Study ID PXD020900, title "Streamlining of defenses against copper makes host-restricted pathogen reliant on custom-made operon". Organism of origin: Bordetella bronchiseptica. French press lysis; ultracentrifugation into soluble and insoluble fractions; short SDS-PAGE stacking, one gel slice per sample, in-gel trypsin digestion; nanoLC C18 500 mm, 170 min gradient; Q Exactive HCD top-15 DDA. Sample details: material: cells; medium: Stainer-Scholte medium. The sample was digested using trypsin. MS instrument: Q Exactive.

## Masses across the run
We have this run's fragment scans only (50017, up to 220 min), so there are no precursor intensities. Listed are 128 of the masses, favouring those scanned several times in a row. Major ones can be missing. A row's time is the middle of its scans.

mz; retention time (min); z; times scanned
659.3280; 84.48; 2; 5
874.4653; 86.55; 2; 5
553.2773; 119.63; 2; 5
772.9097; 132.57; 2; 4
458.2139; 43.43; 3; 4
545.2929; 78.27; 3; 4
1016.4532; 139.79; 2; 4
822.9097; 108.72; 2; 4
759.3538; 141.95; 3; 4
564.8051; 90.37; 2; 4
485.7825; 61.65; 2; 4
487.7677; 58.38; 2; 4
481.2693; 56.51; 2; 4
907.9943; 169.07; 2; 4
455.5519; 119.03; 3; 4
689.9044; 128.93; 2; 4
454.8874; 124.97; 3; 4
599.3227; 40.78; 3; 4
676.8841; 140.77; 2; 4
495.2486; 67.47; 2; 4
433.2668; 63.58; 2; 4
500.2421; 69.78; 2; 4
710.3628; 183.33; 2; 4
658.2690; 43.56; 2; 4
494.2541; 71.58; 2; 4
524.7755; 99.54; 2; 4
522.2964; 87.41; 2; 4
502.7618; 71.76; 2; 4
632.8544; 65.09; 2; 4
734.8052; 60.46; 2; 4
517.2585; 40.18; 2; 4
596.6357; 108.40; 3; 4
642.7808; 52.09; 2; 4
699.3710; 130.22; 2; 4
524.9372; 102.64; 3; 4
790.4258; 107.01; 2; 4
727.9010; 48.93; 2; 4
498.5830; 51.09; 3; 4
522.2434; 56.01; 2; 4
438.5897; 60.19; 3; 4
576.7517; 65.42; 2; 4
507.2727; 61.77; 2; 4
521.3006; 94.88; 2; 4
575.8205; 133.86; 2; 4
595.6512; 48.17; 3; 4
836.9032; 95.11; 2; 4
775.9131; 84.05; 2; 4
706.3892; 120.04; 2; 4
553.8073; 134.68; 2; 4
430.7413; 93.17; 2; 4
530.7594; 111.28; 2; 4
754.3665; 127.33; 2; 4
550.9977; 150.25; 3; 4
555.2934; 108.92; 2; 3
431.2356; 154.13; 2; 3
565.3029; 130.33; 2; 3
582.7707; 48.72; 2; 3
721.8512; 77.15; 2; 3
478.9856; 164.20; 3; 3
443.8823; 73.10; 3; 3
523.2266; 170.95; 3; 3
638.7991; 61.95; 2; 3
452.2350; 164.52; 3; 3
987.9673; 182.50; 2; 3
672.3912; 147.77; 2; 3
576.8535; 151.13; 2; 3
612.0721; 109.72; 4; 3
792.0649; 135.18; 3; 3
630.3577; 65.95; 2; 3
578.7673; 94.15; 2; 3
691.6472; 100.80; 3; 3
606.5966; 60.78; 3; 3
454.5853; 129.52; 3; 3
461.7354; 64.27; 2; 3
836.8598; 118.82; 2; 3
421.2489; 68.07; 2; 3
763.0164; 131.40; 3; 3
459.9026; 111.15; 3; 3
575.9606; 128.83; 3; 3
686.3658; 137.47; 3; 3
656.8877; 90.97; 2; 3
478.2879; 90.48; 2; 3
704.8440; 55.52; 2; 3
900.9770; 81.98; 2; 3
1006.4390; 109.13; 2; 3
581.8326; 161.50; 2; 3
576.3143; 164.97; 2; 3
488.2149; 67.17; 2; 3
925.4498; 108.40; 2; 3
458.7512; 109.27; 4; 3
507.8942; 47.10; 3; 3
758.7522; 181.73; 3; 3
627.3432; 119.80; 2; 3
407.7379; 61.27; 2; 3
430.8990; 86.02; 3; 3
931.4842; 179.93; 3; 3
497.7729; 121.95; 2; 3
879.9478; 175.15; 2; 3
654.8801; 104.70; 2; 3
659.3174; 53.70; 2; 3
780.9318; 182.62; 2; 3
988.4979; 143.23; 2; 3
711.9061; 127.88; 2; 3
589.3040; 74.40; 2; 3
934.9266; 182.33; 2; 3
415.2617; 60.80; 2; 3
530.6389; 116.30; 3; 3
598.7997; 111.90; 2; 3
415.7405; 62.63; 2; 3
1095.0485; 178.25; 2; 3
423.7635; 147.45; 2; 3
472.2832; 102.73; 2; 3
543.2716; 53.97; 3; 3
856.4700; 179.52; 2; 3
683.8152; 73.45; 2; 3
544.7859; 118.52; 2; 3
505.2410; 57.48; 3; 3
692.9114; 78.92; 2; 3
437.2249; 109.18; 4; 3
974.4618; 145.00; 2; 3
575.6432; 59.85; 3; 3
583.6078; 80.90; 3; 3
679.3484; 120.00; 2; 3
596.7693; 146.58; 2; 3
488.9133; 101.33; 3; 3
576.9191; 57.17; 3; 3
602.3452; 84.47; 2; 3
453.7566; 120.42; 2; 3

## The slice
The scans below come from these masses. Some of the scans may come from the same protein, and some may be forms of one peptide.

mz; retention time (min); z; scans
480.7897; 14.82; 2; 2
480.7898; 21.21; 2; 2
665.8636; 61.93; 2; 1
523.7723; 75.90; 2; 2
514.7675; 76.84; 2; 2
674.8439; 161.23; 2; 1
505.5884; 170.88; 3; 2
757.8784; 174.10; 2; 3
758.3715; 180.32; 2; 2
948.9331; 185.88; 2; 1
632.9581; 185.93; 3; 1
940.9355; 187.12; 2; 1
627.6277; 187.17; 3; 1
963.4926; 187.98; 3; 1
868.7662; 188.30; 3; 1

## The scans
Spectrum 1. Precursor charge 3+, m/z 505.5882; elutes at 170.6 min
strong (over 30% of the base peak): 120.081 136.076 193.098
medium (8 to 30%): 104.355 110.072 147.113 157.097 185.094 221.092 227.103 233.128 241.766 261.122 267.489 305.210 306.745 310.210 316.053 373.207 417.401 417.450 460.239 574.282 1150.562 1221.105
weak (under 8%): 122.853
Peptide: GYLSPYFINSPEK
P(correct): 0.90
Source protein: Chaperonin GroEL (groEL, Q7WNS4)
Identified fragments:
- imm(F), 120.081
- imm(Y), 136.076
- y(1), 147.113
- internal SP-28, 157.097
- internal SP, 185.094
- a(2), 193.098
- b(2), 221.092
- internal PE, 227.103
- internal PY-28, 233.128
- internal PY, 261.122
- y(3), 373.207
- y(4), 460.239
- y(5), 574.282

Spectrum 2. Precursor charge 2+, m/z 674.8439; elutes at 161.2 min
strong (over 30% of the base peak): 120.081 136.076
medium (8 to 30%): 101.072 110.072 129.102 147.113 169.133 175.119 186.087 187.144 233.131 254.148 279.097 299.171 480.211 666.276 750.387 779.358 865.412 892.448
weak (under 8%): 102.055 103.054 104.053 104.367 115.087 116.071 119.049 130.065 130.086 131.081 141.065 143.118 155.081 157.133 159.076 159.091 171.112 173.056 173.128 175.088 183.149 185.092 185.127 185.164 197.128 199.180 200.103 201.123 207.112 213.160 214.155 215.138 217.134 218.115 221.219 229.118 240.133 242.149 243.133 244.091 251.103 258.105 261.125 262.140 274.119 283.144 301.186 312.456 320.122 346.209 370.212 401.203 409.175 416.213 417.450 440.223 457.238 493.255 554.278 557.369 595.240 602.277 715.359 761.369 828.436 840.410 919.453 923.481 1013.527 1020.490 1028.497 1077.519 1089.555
Peptide: ASIGQIIADAM(+15.99)DK
P(correct): 0.99
Source protein: Chaperonin GroEL (groEL, Q7WNS4)
Identified fragments:
- imm(Q), 101.072
- imm(M), 104.053
- y(1)-18, 129.102
- y(1)-17, 130.086
- a(2), 131.081
- b(2)-18, 141.065
- y(1), 147.113
- b(2), 159.076
- b(3)-18, 254.148
- y(2), 262.140
- internal IGQ, 299.171
- y(3), 409.175
- y(4)-64, 416.213
- b(5), 457.238
- y(4), 480.211
- y(5), 595.240
- y(6)-64, 602.277
- y(6), 666.276
- y(7)-64, 715.359
- y(7), 779.358
- y(8), 892.448
- b(10)-17, 923.481
- y(10)-64, 1013.527
- y(9), 1020.490
- y(10), 1077.519

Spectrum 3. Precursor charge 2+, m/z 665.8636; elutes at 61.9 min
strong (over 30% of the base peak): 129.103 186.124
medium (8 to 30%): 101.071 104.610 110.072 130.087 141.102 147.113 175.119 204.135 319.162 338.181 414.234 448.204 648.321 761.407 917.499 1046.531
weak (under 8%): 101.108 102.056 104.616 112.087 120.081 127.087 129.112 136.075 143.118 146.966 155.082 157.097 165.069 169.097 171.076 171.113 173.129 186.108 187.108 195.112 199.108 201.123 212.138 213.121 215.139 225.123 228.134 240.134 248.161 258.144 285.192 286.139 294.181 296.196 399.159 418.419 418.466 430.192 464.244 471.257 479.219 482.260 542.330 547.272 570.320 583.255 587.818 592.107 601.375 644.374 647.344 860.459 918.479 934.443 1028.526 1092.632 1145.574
Peptide: VGKEGVITVEDGK
P(correct): 0.99
Source protein: Chaperonin GroEL (groEL, Q7WNS4)
Identified fragments:
- imm(K), 101.108
- imm(E), 102.056
- a(2), 129.103
- y(1)-17, 130.087
- y(1), 147.113
- b(2), 157.097
- internal TV-28, 173.129
- y(2)-18, 186.124
- y(2)-17, 187.108
- internal TV, 201.123
- y(2), 204.135
- internal IT, 215.139
- internal KE-18, 240.134
- internal KE, 258.144
- b(3), 285.192
- internal EGV, 286.139
- y(3), 319.162
- b(4), 414.234
- y(4)-18, 430.192
- y(4), 448.204
- b(5), 471.257
- a(6), 542.330
- y(5), 547.272
- b(6), 570.320
- y(11)(2+), 587.818
- y(6), 648.321
- y(7), 761.407
- y(8), 860.459
- y(9), 917.499
- y(10)-18, 1028.526
- y(10), 1046.531

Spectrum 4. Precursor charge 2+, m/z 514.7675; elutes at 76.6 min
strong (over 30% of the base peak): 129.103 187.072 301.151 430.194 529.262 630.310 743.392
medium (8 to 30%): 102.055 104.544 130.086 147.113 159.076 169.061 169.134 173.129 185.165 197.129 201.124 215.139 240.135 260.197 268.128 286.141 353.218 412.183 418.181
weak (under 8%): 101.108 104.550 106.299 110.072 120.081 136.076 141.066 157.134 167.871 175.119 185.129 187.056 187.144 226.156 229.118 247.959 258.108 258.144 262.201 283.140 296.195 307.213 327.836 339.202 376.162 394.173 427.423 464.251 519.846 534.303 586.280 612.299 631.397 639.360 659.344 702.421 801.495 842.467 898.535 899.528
Peptide: EGVITVED(-18.01)GK
P(correct): 0.85
Source protein: Chaperonin GroEL (groEL, Q7WNS4)
Identified fragments:
- imm(K), 101.108
- a(1), 102.055
- y(1)-18, 129.103
- y(1)-17, 130.086
- y(1), 147.113
- a(2), 159.076
- b(2)-18, 169.061
- internal TV-28, 173.129
- b(2), 187.072
- internal IT-28, 187.144
- internal IT-18, 197.129
- internal TV, 201.124
- internal IT, 215.139
- internal VE, 229.118
- a(3), 258.144
- b(3)-18, 268.128
- y(3)-18, 283.140
- b(3), 286.141
- y(3), 301.151
- y(4)-18, 412.183
- y(4), 430.194
- y(5), 529.262
- y(6)-18, 612.299
- y(6), 630.310
- y(7), 743.392
- y(8), 842.467

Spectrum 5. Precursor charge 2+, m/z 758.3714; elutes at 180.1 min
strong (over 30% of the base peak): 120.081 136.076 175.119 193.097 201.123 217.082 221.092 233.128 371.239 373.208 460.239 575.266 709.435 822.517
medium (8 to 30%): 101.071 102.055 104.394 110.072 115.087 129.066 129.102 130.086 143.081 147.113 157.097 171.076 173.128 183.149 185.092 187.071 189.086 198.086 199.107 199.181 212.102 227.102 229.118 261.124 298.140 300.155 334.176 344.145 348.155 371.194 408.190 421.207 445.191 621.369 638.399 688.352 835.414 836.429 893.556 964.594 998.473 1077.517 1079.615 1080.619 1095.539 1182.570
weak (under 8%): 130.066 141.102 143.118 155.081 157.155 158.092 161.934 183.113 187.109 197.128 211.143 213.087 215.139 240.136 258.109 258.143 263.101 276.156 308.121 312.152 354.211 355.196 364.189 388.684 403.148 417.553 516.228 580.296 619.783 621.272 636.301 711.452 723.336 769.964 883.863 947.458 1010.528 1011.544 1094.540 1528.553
Against scan 1, this peptide measures about 0.99 Da heavier. Shared peaks include that scan's b(2), y(1), y(3) and y(4). Moved by the same mass: that scan's y(5) to 575.266.
Peptide: GYLSPYFIN(+0.98)SPEK
P(correct): 0.99
Source protein: Chaperonin GroEL (groEL, Q7WNS4)
Identified fragments:
- imm(E), 102.055
- imm(F), 120.081
- y(1)-18, 129.102
- y(1)-17, 130.086
- imm(Y), 136.076
- y(1), 147.113
- a(2), 193.097
- b(2), 221.092
- y(2)-18, 258.143
- y(2), 276.156
- b(3), 334.176
- internal SPY, 348.155
- y(3)-18, 355.196
- internal YLS, 364.189
- y(3), 373.208
- internal PYF, 408.190
- b(4), 421.207
- y(4), 460.239
- y(5), 575.266
- internal PYFIN(+0.98), 636.301
- y(6), 688.352
- internal PYFIN(+0.98)S, 723.336
- y(7), 835.414
- y(8), 998.473
- y(9)-18, 1077.517
- y(9), 1095.539
- y(10), 1182.570

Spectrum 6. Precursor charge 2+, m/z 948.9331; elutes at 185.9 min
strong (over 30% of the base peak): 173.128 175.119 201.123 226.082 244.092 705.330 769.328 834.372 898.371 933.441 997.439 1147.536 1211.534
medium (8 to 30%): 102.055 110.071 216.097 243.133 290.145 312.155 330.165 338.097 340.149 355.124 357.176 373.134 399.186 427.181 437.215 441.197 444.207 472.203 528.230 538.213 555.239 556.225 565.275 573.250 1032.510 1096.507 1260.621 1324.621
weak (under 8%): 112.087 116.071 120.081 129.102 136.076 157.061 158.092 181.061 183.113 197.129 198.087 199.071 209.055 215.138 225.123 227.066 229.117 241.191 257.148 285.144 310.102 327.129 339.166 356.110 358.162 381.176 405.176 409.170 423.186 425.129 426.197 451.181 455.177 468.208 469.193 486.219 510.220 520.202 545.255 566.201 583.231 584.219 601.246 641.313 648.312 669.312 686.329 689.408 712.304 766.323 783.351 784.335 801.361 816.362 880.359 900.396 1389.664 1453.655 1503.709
Peptide: SLENELDVVEGM(+15.99)QFDR
P(correct): 0.99
Source protein: Chaperonin GroEL (groEL, Q7WNS4)
Identified fragments:
- imm(E), 102.055
- imm(R-17), 112.087
- imm(F), 120.081
- y(1)-17, 158.092
- a(2), 173.128
- y(1), 175.119
- b(2)-18, 183.113
- b(2), 201.123
- internal LE-28, 215.138
- internal EN-28, 216.097
- internal LE-18, 225.123
- internal EN-18, 226.082
- internal LD, 229.117
- internal LE, 243.133
- internal EN, 244.092
- y(2), 290.145
- b(3)-18, 312.155
- b(3), 330.165
- internal LEN-18, 339.166
- internal ELD-18, 340.149
- internal ENE-18, 355.124
- internal LEN, 357.176
- internal ELD, 358.162
- internal ENE, 373.134
- b(4)-18, 426.197
- b(4)-17, 427.181
- y(3), 437.215
- b(4), 444.207
- internal NELD, 472.203
- internal LENE, 486.219
- a(5), 545.255
- b(5)-18, 555.239
- b(5)-17, 556.225
- y(4), 565.275
- b(5), 573.250
- y(5)-64, 648.312
- b(6)-17, 669.312
- b(6), 686.329
- y(6)-64, 705.330
- y(5), 712.304
- y(6), 769.328
- b(7)-18, 783.351
- b(7)-17, 784.335
- b(7), 801.361
- y(7)-64, 834.372
- y(7)-18, 880.359
- y(7), 898.371
- y(8)-64, 933.441
- y(8), 997.439
- y(9)-64, 1032.510
- y(9), 1096.507
- y(10)-64, 1147.536
- y(10), 1211.534
- y(11)-64, 1260.621
- y(11), 1324.621
- y(12)-64, 1389.664
- y(12), 1453.655
- y(13)-64, 1503.709

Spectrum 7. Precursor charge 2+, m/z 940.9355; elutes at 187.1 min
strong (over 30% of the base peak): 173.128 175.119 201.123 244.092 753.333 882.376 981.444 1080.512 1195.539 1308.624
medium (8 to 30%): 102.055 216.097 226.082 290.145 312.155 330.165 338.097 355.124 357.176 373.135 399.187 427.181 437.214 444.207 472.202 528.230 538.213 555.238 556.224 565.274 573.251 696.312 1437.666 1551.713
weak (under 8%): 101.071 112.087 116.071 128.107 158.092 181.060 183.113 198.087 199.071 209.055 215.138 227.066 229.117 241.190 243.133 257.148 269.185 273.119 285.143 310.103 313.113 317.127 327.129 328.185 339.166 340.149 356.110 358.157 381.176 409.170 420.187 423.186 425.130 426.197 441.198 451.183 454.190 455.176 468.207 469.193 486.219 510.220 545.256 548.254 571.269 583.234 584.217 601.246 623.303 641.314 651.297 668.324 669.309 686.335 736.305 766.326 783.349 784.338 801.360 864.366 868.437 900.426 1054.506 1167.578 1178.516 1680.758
Compared with scan 6, the neutral mass is about 16.00 Da lighter. The peaks in common include that scan's b(4), b(5), b(6), b(7), y(1), y(2), y(3) and y(4). Shifted by that mass: scan 6's y(5) to 696.312, y(6) to 753.333, y(7) to 882.376, y(8) to 981.444, y(9) to 1080.512.
Peptide: SLENELDVVEGMQFDR
P(correct): 0.99
Source protein: Chaperonin GroEL (groEL, Q7WNS4)
Identified fragments:
- imm(Q), 101.071
- imm(E), 102.055
- imm(R-17), 112.087
- y(1)-17, 158.092
- a(2), 173.128
- y(1), 175.119
- b(2)-18, 183.113
- b(2), 201.123
- internal LE-28, 215.138
- internal EN-28, 216.097
- internal EN-18, 226.082
- internal LD, 229.117
- internal LE, 243.133
- internal EN, 244.092
- y(2)-17, 273.119
- y(2), 290.145
- b(3)-18, 312.155
- internal GMQ, 317.127
- internal LDV, 328.185
- b(3), 330.165
- internal LEN-18, 339.166
- internal ENE-18, 355.124
- internal LEN, 357.176
- internal ENE, 373.135
- y(3)-17, 420.187
- b(4)-18, 426.197
- b(4)-17, 427.181
- y(3), 437.214
- b(4), 444.207
- internal NELD, 472.202
- internal LENE, 486.219
- a(5), 545.256
- b(5)-18, 555.238
- b(5)-17, 556.224
- y(4), 565.274
- b(5), 573.251
- b(6)-18, 668.324
- b(6)-17, 669.309
- b(6), 686.335
- y(5), 696.312
- y(6)-17, 736.305
- y(6), 753.333
- b(7)-18, 783.349
- b(7)-17, 784.338
- b(7), 801.360
- y(7)-18, 864.366
- y(7), 882.376
- b(8), 900.426
- y(8), 981.444
- y(9), 1080.512
- y(10)-17, 1178.516
- y(10), 1195.539
- y(11), 1308.624
- y(12), 1437.666
- y(13), 1551.713
- y(14), 1680.758

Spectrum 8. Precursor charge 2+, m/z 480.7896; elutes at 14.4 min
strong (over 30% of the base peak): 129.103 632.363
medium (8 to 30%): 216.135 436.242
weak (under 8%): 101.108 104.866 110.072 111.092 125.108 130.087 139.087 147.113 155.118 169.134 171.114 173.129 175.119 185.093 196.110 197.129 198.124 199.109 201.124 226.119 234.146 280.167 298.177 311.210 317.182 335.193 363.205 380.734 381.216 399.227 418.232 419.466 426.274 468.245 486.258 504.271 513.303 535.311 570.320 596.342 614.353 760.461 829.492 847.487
Peptide: LSKPVTTSK
P(correct): 0.99
Source protein: Chaperonin GroEL (groEL, Q7WNS4)
Identified fragments:
- imm(K), 101.108
- y(1)-18, 129.103
- y(1)-17, 130.087
- y(1), 147.113
- internal PV-28, 169.134
- a(2), 173.129
- internal PV, 197.129
- b(2), 201.124
- y(2)-18, 216.135
- y(2), 234.146
- internal PVT-18, 280.167
- internal PVT, 298.177
- b(3)-18, 311.210
- y(3)-18, 317.182
- y(3), 335.193
- y(7)(2+), 380.734
- b(8)-17(2+), 399.227
- y(4)-18, 418.232
- b(4), 426.274
- y(4), 436.242
- internal PVTTS, 486.258
- y(5), 535.311
- y(6)-18, 614.353
- y(6), 632.363
- y(7), 760.461
- y(8), 847.487

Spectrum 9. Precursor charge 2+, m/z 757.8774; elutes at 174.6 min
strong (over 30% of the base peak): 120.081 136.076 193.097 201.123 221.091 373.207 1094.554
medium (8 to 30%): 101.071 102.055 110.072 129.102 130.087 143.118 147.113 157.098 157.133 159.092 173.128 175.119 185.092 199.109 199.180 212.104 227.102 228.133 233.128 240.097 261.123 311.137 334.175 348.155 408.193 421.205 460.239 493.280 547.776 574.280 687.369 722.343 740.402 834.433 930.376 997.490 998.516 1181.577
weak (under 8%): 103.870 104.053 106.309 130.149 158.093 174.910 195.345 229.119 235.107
The same neutral mass as scan 1, at another charge, but 4 min later. Recurring here: that scan's b(2), y(1), y(3), y(4) and y(5).
Peptide: GYLSPYFINSPEK
P(correct): 0.99
Source protein: Chaperonin GroEL (groEL, Q7WNS4)
Identified fragments:
- imm(E), 102.055
- imm(F), 120.081
- y(1)-18, 129.102
- y(1)-17, 130.087
- imm(Y), 136.076
- y(1), 147.113
- internal SP-28, 157.098
- internal LS-28, 173.128
- internal SP, 185.092
- a(2), 193.097
- internal PE-28, 199.109
- internal LS, 201.123
- b(2), 221.091
- internal PE, 227.102
- internal IN, 228.133
- internal PY-28, 233.128
- internal PY, 261.123
- internal YF, 311.137
- b(3), 334.175
- internal SPY, 348.155
- y(3), 373.207
- internal PYF, 408.193
- b(4), 421.205
- y(4), 460.239
- y(9)(2+), 547.776
- y(5), 574.280
- y(6), 687.369
- y(7), 834.433
- y(8), 997.490
- y(9), 1094.554
- y(10), 1181.577

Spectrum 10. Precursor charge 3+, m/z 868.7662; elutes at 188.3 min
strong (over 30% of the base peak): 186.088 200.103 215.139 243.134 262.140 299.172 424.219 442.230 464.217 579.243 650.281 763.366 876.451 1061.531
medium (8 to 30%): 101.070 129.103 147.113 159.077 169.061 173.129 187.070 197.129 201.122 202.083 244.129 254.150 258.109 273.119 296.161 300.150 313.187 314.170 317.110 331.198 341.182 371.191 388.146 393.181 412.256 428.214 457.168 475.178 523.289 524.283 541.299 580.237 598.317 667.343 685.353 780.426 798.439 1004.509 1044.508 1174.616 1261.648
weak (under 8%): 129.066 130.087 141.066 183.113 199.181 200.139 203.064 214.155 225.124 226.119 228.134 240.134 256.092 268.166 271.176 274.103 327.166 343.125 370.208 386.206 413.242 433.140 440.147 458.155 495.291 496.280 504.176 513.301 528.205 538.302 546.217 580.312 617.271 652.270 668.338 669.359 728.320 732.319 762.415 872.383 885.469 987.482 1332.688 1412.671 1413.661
Peptide: EIAQVGSISANSDASIGQIIADAMDK
P(correct): 0.99
Source protein: Chaperonin GroEL (groEL, Q7WNS4)
Identified fragments:
- imm(Q), 101.070
- y(1)-18, 129.103
- y(1)-17, 130.087
- internal SA-18, 141.066
- y(1), 147.113
- internal SA, 159.077
- internal SI-28, 173.129
- internal SI-18, 183.113
- internal AN, 186.088
- internal DA, 187.070
- internal AQ, 200.103
- internal QV-28, 200.139
- internal SI, 201.122
- internal NS, 202.083
- internal SD, 203.064
- a(2), 215.139
- b(2)-18, 225.124
- internal QV, 228.134
- b(2), 243.134
- y(2)-18, 244.129
- internal SDA-18, 256.092
- internal ADA, 258.109
- y(2), 262.140
- internal SAN, 273.119
- internal SDA, 274.103
- b(3)-18, 296.161
- internal AQV, 299.172
- internal IAQ, 313.187
- b(3), 314.170
- internal NSD, 317.110
- internal IADA, 371.191
- internal ISAN, 386.206
- internal ANSD, 388.146
- y(3), 393.181
- internal IAQV, 412.256
- internal IIAD, 413.242
- b(4)-18, 424.219
- internal DAMD, 433.140
- b(4), 442.230
- y(4), 464.217
- a(5), 513.301
- b(5)-18, 523.289
- b(5), 541.299
- y(5), 579.243
- b(6)-18, 580.312
- b(6), 598.317
- y(6), 650.281
- b(7)-18, 667.343
- b(7), 685.353
- y(7), 763.366
- b(8)-18, 780.426
- b(8), 798.439
- y(8), 876.451
- b(9), 885.469
- y(9)-17, 987.482
- y(9), 1004.509
- y(10)-17, 1044.508
- y(10), 1061.531
- y(11), 1174.616
- y(12), 1261.648
- y(13), 1332.688
- b(15)-18, 1412.671
- b(15)-17, 1413.661

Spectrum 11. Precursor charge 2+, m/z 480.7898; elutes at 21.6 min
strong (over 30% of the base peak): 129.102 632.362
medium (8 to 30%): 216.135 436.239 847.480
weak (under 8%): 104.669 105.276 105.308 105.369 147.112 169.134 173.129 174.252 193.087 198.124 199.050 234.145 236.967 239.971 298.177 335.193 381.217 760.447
Same precursor as scan 8, but 7 min later. The peaks in common include scan 8's y(1), y(2), y(3), y(4), y(6), y(7) and y(8).
Peptide: LSKPVTTSK
P(correct): 0.99
Source protein: Chaperonin GroEL (groEL, Q7WNS4)
Identified fragments:
- y(1)-18, 129.102
- y(1), 147.112
- a(2), 173.129
- y(2)-18, 216.135
- y(2), 234.145
- internal PVT, 298.177
- y(3), 335.193
- y(4), 436.239
- y(6), 632.362
- y(7), 760.447
- y(8), 847.480

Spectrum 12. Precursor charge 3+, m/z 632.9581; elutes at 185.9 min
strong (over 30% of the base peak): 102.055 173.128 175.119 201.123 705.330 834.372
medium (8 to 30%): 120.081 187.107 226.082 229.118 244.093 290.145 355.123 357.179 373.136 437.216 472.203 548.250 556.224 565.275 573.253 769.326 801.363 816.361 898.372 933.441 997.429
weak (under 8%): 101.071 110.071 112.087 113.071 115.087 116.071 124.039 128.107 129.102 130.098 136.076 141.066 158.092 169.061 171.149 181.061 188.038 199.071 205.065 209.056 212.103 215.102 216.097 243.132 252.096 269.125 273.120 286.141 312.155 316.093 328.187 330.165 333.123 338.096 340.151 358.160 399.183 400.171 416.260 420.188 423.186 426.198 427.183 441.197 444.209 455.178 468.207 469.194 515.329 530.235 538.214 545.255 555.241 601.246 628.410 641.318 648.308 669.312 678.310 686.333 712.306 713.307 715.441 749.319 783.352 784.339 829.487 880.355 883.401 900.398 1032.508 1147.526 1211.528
The same neutral mass as scan 6, in a different charge state and at about the same time. Recurring here: that scan's y(2), y(3), y(4), y(5), y(6), y(7), y(8) and y(10).
Peptide: SLENELDVVEGM(+15.99)QFDR
P(correct): 0.99
Source protein: Chaperonin GroEL (groEL, Q7WNS4)
Identified fragments:
- imm(Q), 101.071
- imm(E), 102.055
- imm(R-17), 112.087
- imm(F), 120.081
- y(1)-17, 158.092
- a(2), 173.128
- y(1), 175.119
- internal DV-28, 187.107
- b(2), 201.123
- internal GM(+15.99), 205.065
- internal DV, 215.102
- internal EN-28, 216.097
- internal EN-18, 226.082
- internal LD, 229.118
- internal LE, 243.132
- internal EN, 244.093
- y(2)-17, 273.120
- internal VEG, 286.141
- y(2), 290.145
- b(3)-18, 312.155
- internal LDV, 328.187
- b(3), 330.165
- internal GM(+15.99)Q, 333.123
- internal ELD-18, 340.151
- internal ENE-18, 355.123
- internal LEN, 357.179
- internal ELD, 358.160
- internal ENE, 373.136
- y(3)-17, 420.188
- b(4)-18, 426.198
- b(4)-17, 427.183
- y(3), 437.216
- b(4), 444.209
- internal NELD, 472.203
- a(5), 545.255
- y(4)-17, 548.250
- b(5)-18, 555.241
- b(5)-17, 556.224
- y(4), 565.275
- b(5), 573.253
- y(5)-64, 648.308
- b(6)-17, 669.312
- b(6), 686.333
- y(6)-64, 705.330
- y(5), 712.306
- y(6), 769.326
- b(7)-18, 783.352
- b(7)-17, 784.339
- b(7), 801.363
- y(7)-64, 834.372
- y(7)-18, 880.355
- b(8)-17, 883.401
- y(7), 898.372
- y(8)-64, 933.441
- y(8), 997.429
- y(9)-64, 1032.508
- y(10), 1211.528

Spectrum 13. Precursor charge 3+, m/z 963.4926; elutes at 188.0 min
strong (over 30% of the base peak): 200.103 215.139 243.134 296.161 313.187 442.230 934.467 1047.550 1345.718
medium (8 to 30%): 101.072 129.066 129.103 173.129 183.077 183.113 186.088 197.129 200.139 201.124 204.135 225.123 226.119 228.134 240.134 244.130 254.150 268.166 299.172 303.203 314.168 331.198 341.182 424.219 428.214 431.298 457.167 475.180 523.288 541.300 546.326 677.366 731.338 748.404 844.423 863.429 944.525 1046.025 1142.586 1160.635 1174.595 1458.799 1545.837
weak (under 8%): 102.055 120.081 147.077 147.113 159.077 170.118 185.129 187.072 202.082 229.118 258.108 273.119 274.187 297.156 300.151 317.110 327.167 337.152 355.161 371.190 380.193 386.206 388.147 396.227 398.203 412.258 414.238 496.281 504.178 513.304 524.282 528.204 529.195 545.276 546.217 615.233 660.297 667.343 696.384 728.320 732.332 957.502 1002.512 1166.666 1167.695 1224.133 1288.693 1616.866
Relative to scan 10, the neutral mass is about 284.18 Da heavier. Recurring here: that scan's b(2), b(3), b(4), b(5) and y(1). Shifted by that mass: that scan's y(2) to 546.326 (y(5) here), y(3) to 677.366 (y(6) here), y(4) to 748.404 (y(7) here), y(5) to 863.429 (y(8) here), y(6) to 934.467 (y(9) here).
Peptide: EIAQVGSISANSDASIGQIIADAMDKVGK
P(correct): 0.99
Source protein: Chaperonin GroEL (groEL, Q7WNS4)
Identified fragments:
- imm(Q), 101.072
- a(1), 102.055
- y(1)-18, 129.103
- y(1), 147.113
- internal SA, 159.077
- internal SI-28, 173.129
- internal SI-18, 183.113
- internal IA, 185.129
- internal AN, 186.088
- internal DA, 187.072
- internal AQ, 200.103
- internal QV-28, 200.139
- internal SI, 201.124
- internal NS, 202.082
- y(2), 204.135
- a(2), 215.139
- b(2)-18, 225.123
- internal QV, 228.134
- b(2), 243.134
- internal DK, 244.130
- internal ADA, 258.108
- internal SAN, 273.119
- b(3)-18, 296.161
- internal AQV, 299.172
- y(3), 303.203
- internal IAQ, 313.187
- b(3), 314.168
- internal NSD, 317.110
- internal IADA, 371.190
- internal ISAN, 386.206
- internal ANSD, 388.147
- internal IAQV, 412.258
- a(4), 414.238
- b(4)-18, 424.219
- y(4), 431.298
- b(4), 442.230
- a(5), 513.304
- b(5)-18, 523.288
- y(10)(2+), 524.282
- b(5), 541.300
- y(5), 546.326
- b(7)-18, 667.343
- y(6), 677.366
- y(7), 748.404
- y(8), 863.429
- y(9), 934.467
- y(20)(2+), 1002.512
- y(21)(2+), 1046.025
- y(10), 1047.550
- y(11), 1160.635
- y(24)(2+), 1174.595
- y(25)(2+), 1224.133
- y(12), 1288.693
- y(13), 1345.718
- y(14), 1458.799
- y(15), 1545.837
- y(16), 1616.866

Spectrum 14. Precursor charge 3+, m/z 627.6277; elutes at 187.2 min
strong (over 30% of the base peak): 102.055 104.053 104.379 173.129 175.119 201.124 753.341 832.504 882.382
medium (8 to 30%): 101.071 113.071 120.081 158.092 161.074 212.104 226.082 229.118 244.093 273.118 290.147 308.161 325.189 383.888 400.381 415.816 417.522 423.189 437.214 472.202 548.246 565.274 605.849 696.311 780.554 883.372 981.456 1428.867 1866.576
Same neutral mass as scan 7, in a different charge state and at about the same time. Recurring here: scan 7's y(1), y(2), y(3), y(4), y(5), y(6), y(7) and y(8).
Peptide: SLENELDVVEGMQFDR
P(correct): 0.99
Source protein: Chaperonin GroEL (groEL, Q7WNS4)
Identified fragments:
- imm(Q), 101.071
- imm(E), 102.055
- imm(M), 104.053
- imm(F), 120.081
- y(1)-17, 158.092
- a(2), 173.129
- y(1), 175.119
- b(2), 201.124
- internal EN-18, 226.082
- internal LD, 229.118
- internal EN, 244.093
- y(2)-17, 273.118
- y(2), 290.147
- y(3), 437.214
- internal NELD, 472.202
- y(4)-17, 548.246
- y(4), 565.274
- y(5), 696.311
- y(6), 753.341
- y(7), 882.382
- y(8), 981.456

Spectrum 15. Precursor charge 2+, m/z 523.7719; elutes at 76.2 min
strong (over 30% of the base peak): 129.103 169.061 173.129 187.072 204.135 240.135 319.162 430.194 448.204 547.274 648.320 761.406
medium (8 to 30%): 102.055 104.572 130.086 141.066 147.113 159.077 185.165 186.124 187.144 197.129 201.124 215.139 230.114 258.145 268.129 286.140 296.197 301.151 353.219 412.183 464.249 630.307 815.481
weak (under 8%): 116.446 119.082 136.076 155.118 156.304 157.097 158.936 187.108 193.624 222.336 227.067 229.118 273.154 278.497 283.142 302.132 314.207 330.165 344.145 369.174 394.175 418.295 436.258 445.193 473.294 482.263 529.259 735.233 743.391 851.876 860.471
Relative to scan 4, this peptide measures about 18.01 Da heavier. The peaks in common include that scan's b(2), b(3) and y(1). Moved by the same mass: that scan's y(3) to 319.162, y(4) to 448.204, y(5) to 547.274, y(6) to 648.320, y(7) to 761.406.
Peptide: EGVITVEDGK
P(correct): 0.99
Source protein: Chaperonin GroEL (groEL, Q7WNS4)
Identified fragments:
- a(1), 102.055
- y(1)-18, 129.103
- y(1)-17, 130.086
- y(1), 147.113
- internal GV, 157.097
- a(2), 159.077
- b(2)-18, 169.061
- internal TV-28, 173.129
- y(2)-18, 186.124
- b(2), 187.072
- y(2)-17, 187.108
- internal IT-28, 187.144
- internal IT-18, 197.129
- internal TV, 201.124
- y(2), 204.135
- internal IT, 215.139
- internal VE, 229.118
- a(3), 258.145
- b(3)-18, 268.129
- b(3), 286.140
- internal VIT-18, 296.197
- y(3)-18, 301.151
- y(3)-17, 302.132
- internal VIT, 314.207
- y(3), 319.162
- internal TVE, 330.165
- internal VED, 344.145
- y(4)-18, 430.194
- internal TVED, 445.193
- y(4), 448.204
- b(5)-18, 482.263
- y(5)-18, 529.259
- y(5), 547.274
- y(6)-18, 630.307
- y(6), 648.320
- y(7)-18, 743.391
- y(7), 761.406
- y(8), 860.471

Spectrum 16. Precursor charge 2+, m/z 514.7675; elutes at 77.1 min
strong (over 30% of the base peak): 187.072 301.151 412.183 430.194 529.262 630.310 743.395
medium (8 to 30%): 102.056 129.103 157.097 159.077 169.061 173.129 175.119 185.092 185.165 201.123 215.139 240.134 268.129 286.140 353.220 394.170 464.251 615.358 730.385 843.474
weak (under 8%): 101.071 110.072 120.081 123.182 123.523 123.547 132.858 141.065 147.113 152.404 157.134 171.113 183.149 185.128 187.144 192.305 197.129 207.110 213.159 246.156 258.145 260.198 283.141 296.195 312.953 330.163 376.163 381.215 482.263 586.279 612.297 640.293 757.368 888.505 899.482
Same precursor as scan 4. The peaks in common include that scan's b(2), b(3), y(1), y(3), y(4), y(5), y(6) and y(7).
Peptide: EGVITVED(-18.01)GK
P(correct): 0.90
Source protein: Chaperonin GroEL (groEL, Q7WNS4)
Identified fragments:
- a(1), 102.056
- y(1)-18, 129.103
- y(1), 147.113
- internal GV, 157.097
- a(2), 159.077
- b(2)-18, 169.061
- internal TV-28, 173.129
- internal VI-28, 185.165
- b(2), 187.072
- internal IT-28, 187.144
- internal IT-18, 197.129
- internal TV, 201.123
- internal VI, 213.159
- internal IT, 215.139
- a(3), 258.145
- b(3)-18, 268.129
- y(3)-18, 283.141
- b(3), 286.140
- y(3), 301.151
- b(4)-18, 381.215
- y(4)-18, 412.183
- y(4), 430.194
- b(5)-18, 482.263
- y(5), 529.262
- y(6)-18, 612.297
- y(6), 630.310
- y(7), 743.395
- y(9), 899.482

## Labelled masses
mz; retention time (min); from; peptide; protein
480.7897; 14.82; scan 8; LSKPVTTSK; groEL
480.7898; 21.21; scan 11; LSKPVTTSK; groEL
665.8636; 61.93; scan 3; VGKEGVITVEDGK; groEL
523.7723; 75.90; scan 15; EGVITVEDGK; groEL
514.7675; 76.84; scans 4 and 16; EGVITVED(-18.01)GK; groEL
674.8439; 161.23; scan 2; ASIGQIIADAM(+15.99)DK; groEL
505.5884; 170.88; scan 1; GYLSPYFINSPEK; groEL
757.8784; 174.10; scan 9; GYLSPYFINSPEK; groEL
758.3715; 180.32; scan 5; GYLSPYFIN(+0.98)SPEK; groEL
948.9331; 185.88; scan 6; SLENELDVVEGM(+15.99)QFDR; groEL
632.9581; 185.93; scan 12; SLENELDVVEGM(+15.99)QFDR; groEL
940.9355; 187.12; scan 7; SLENELDVVEGMQFDR; groEL
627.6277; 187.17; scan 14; SLENELDVVEGMQFDR; groEL
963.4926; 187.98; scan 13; EIAQVGSISANSDASIGQIIADAMDKVGK; groEL
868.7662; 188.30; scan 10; EIAQVGSISANSDASIGQIIADAMDK; groEL

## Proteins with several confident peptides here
- Scans 1, 2, 3, 4, 5, 6, 7, 8, 9, 10, 11, 12, 13, 14, 15 and 16: 8 peptides of Chaperonin GroEL (groEL, Q7WNS4). These scans cover residues 134-210 of its 547 residues.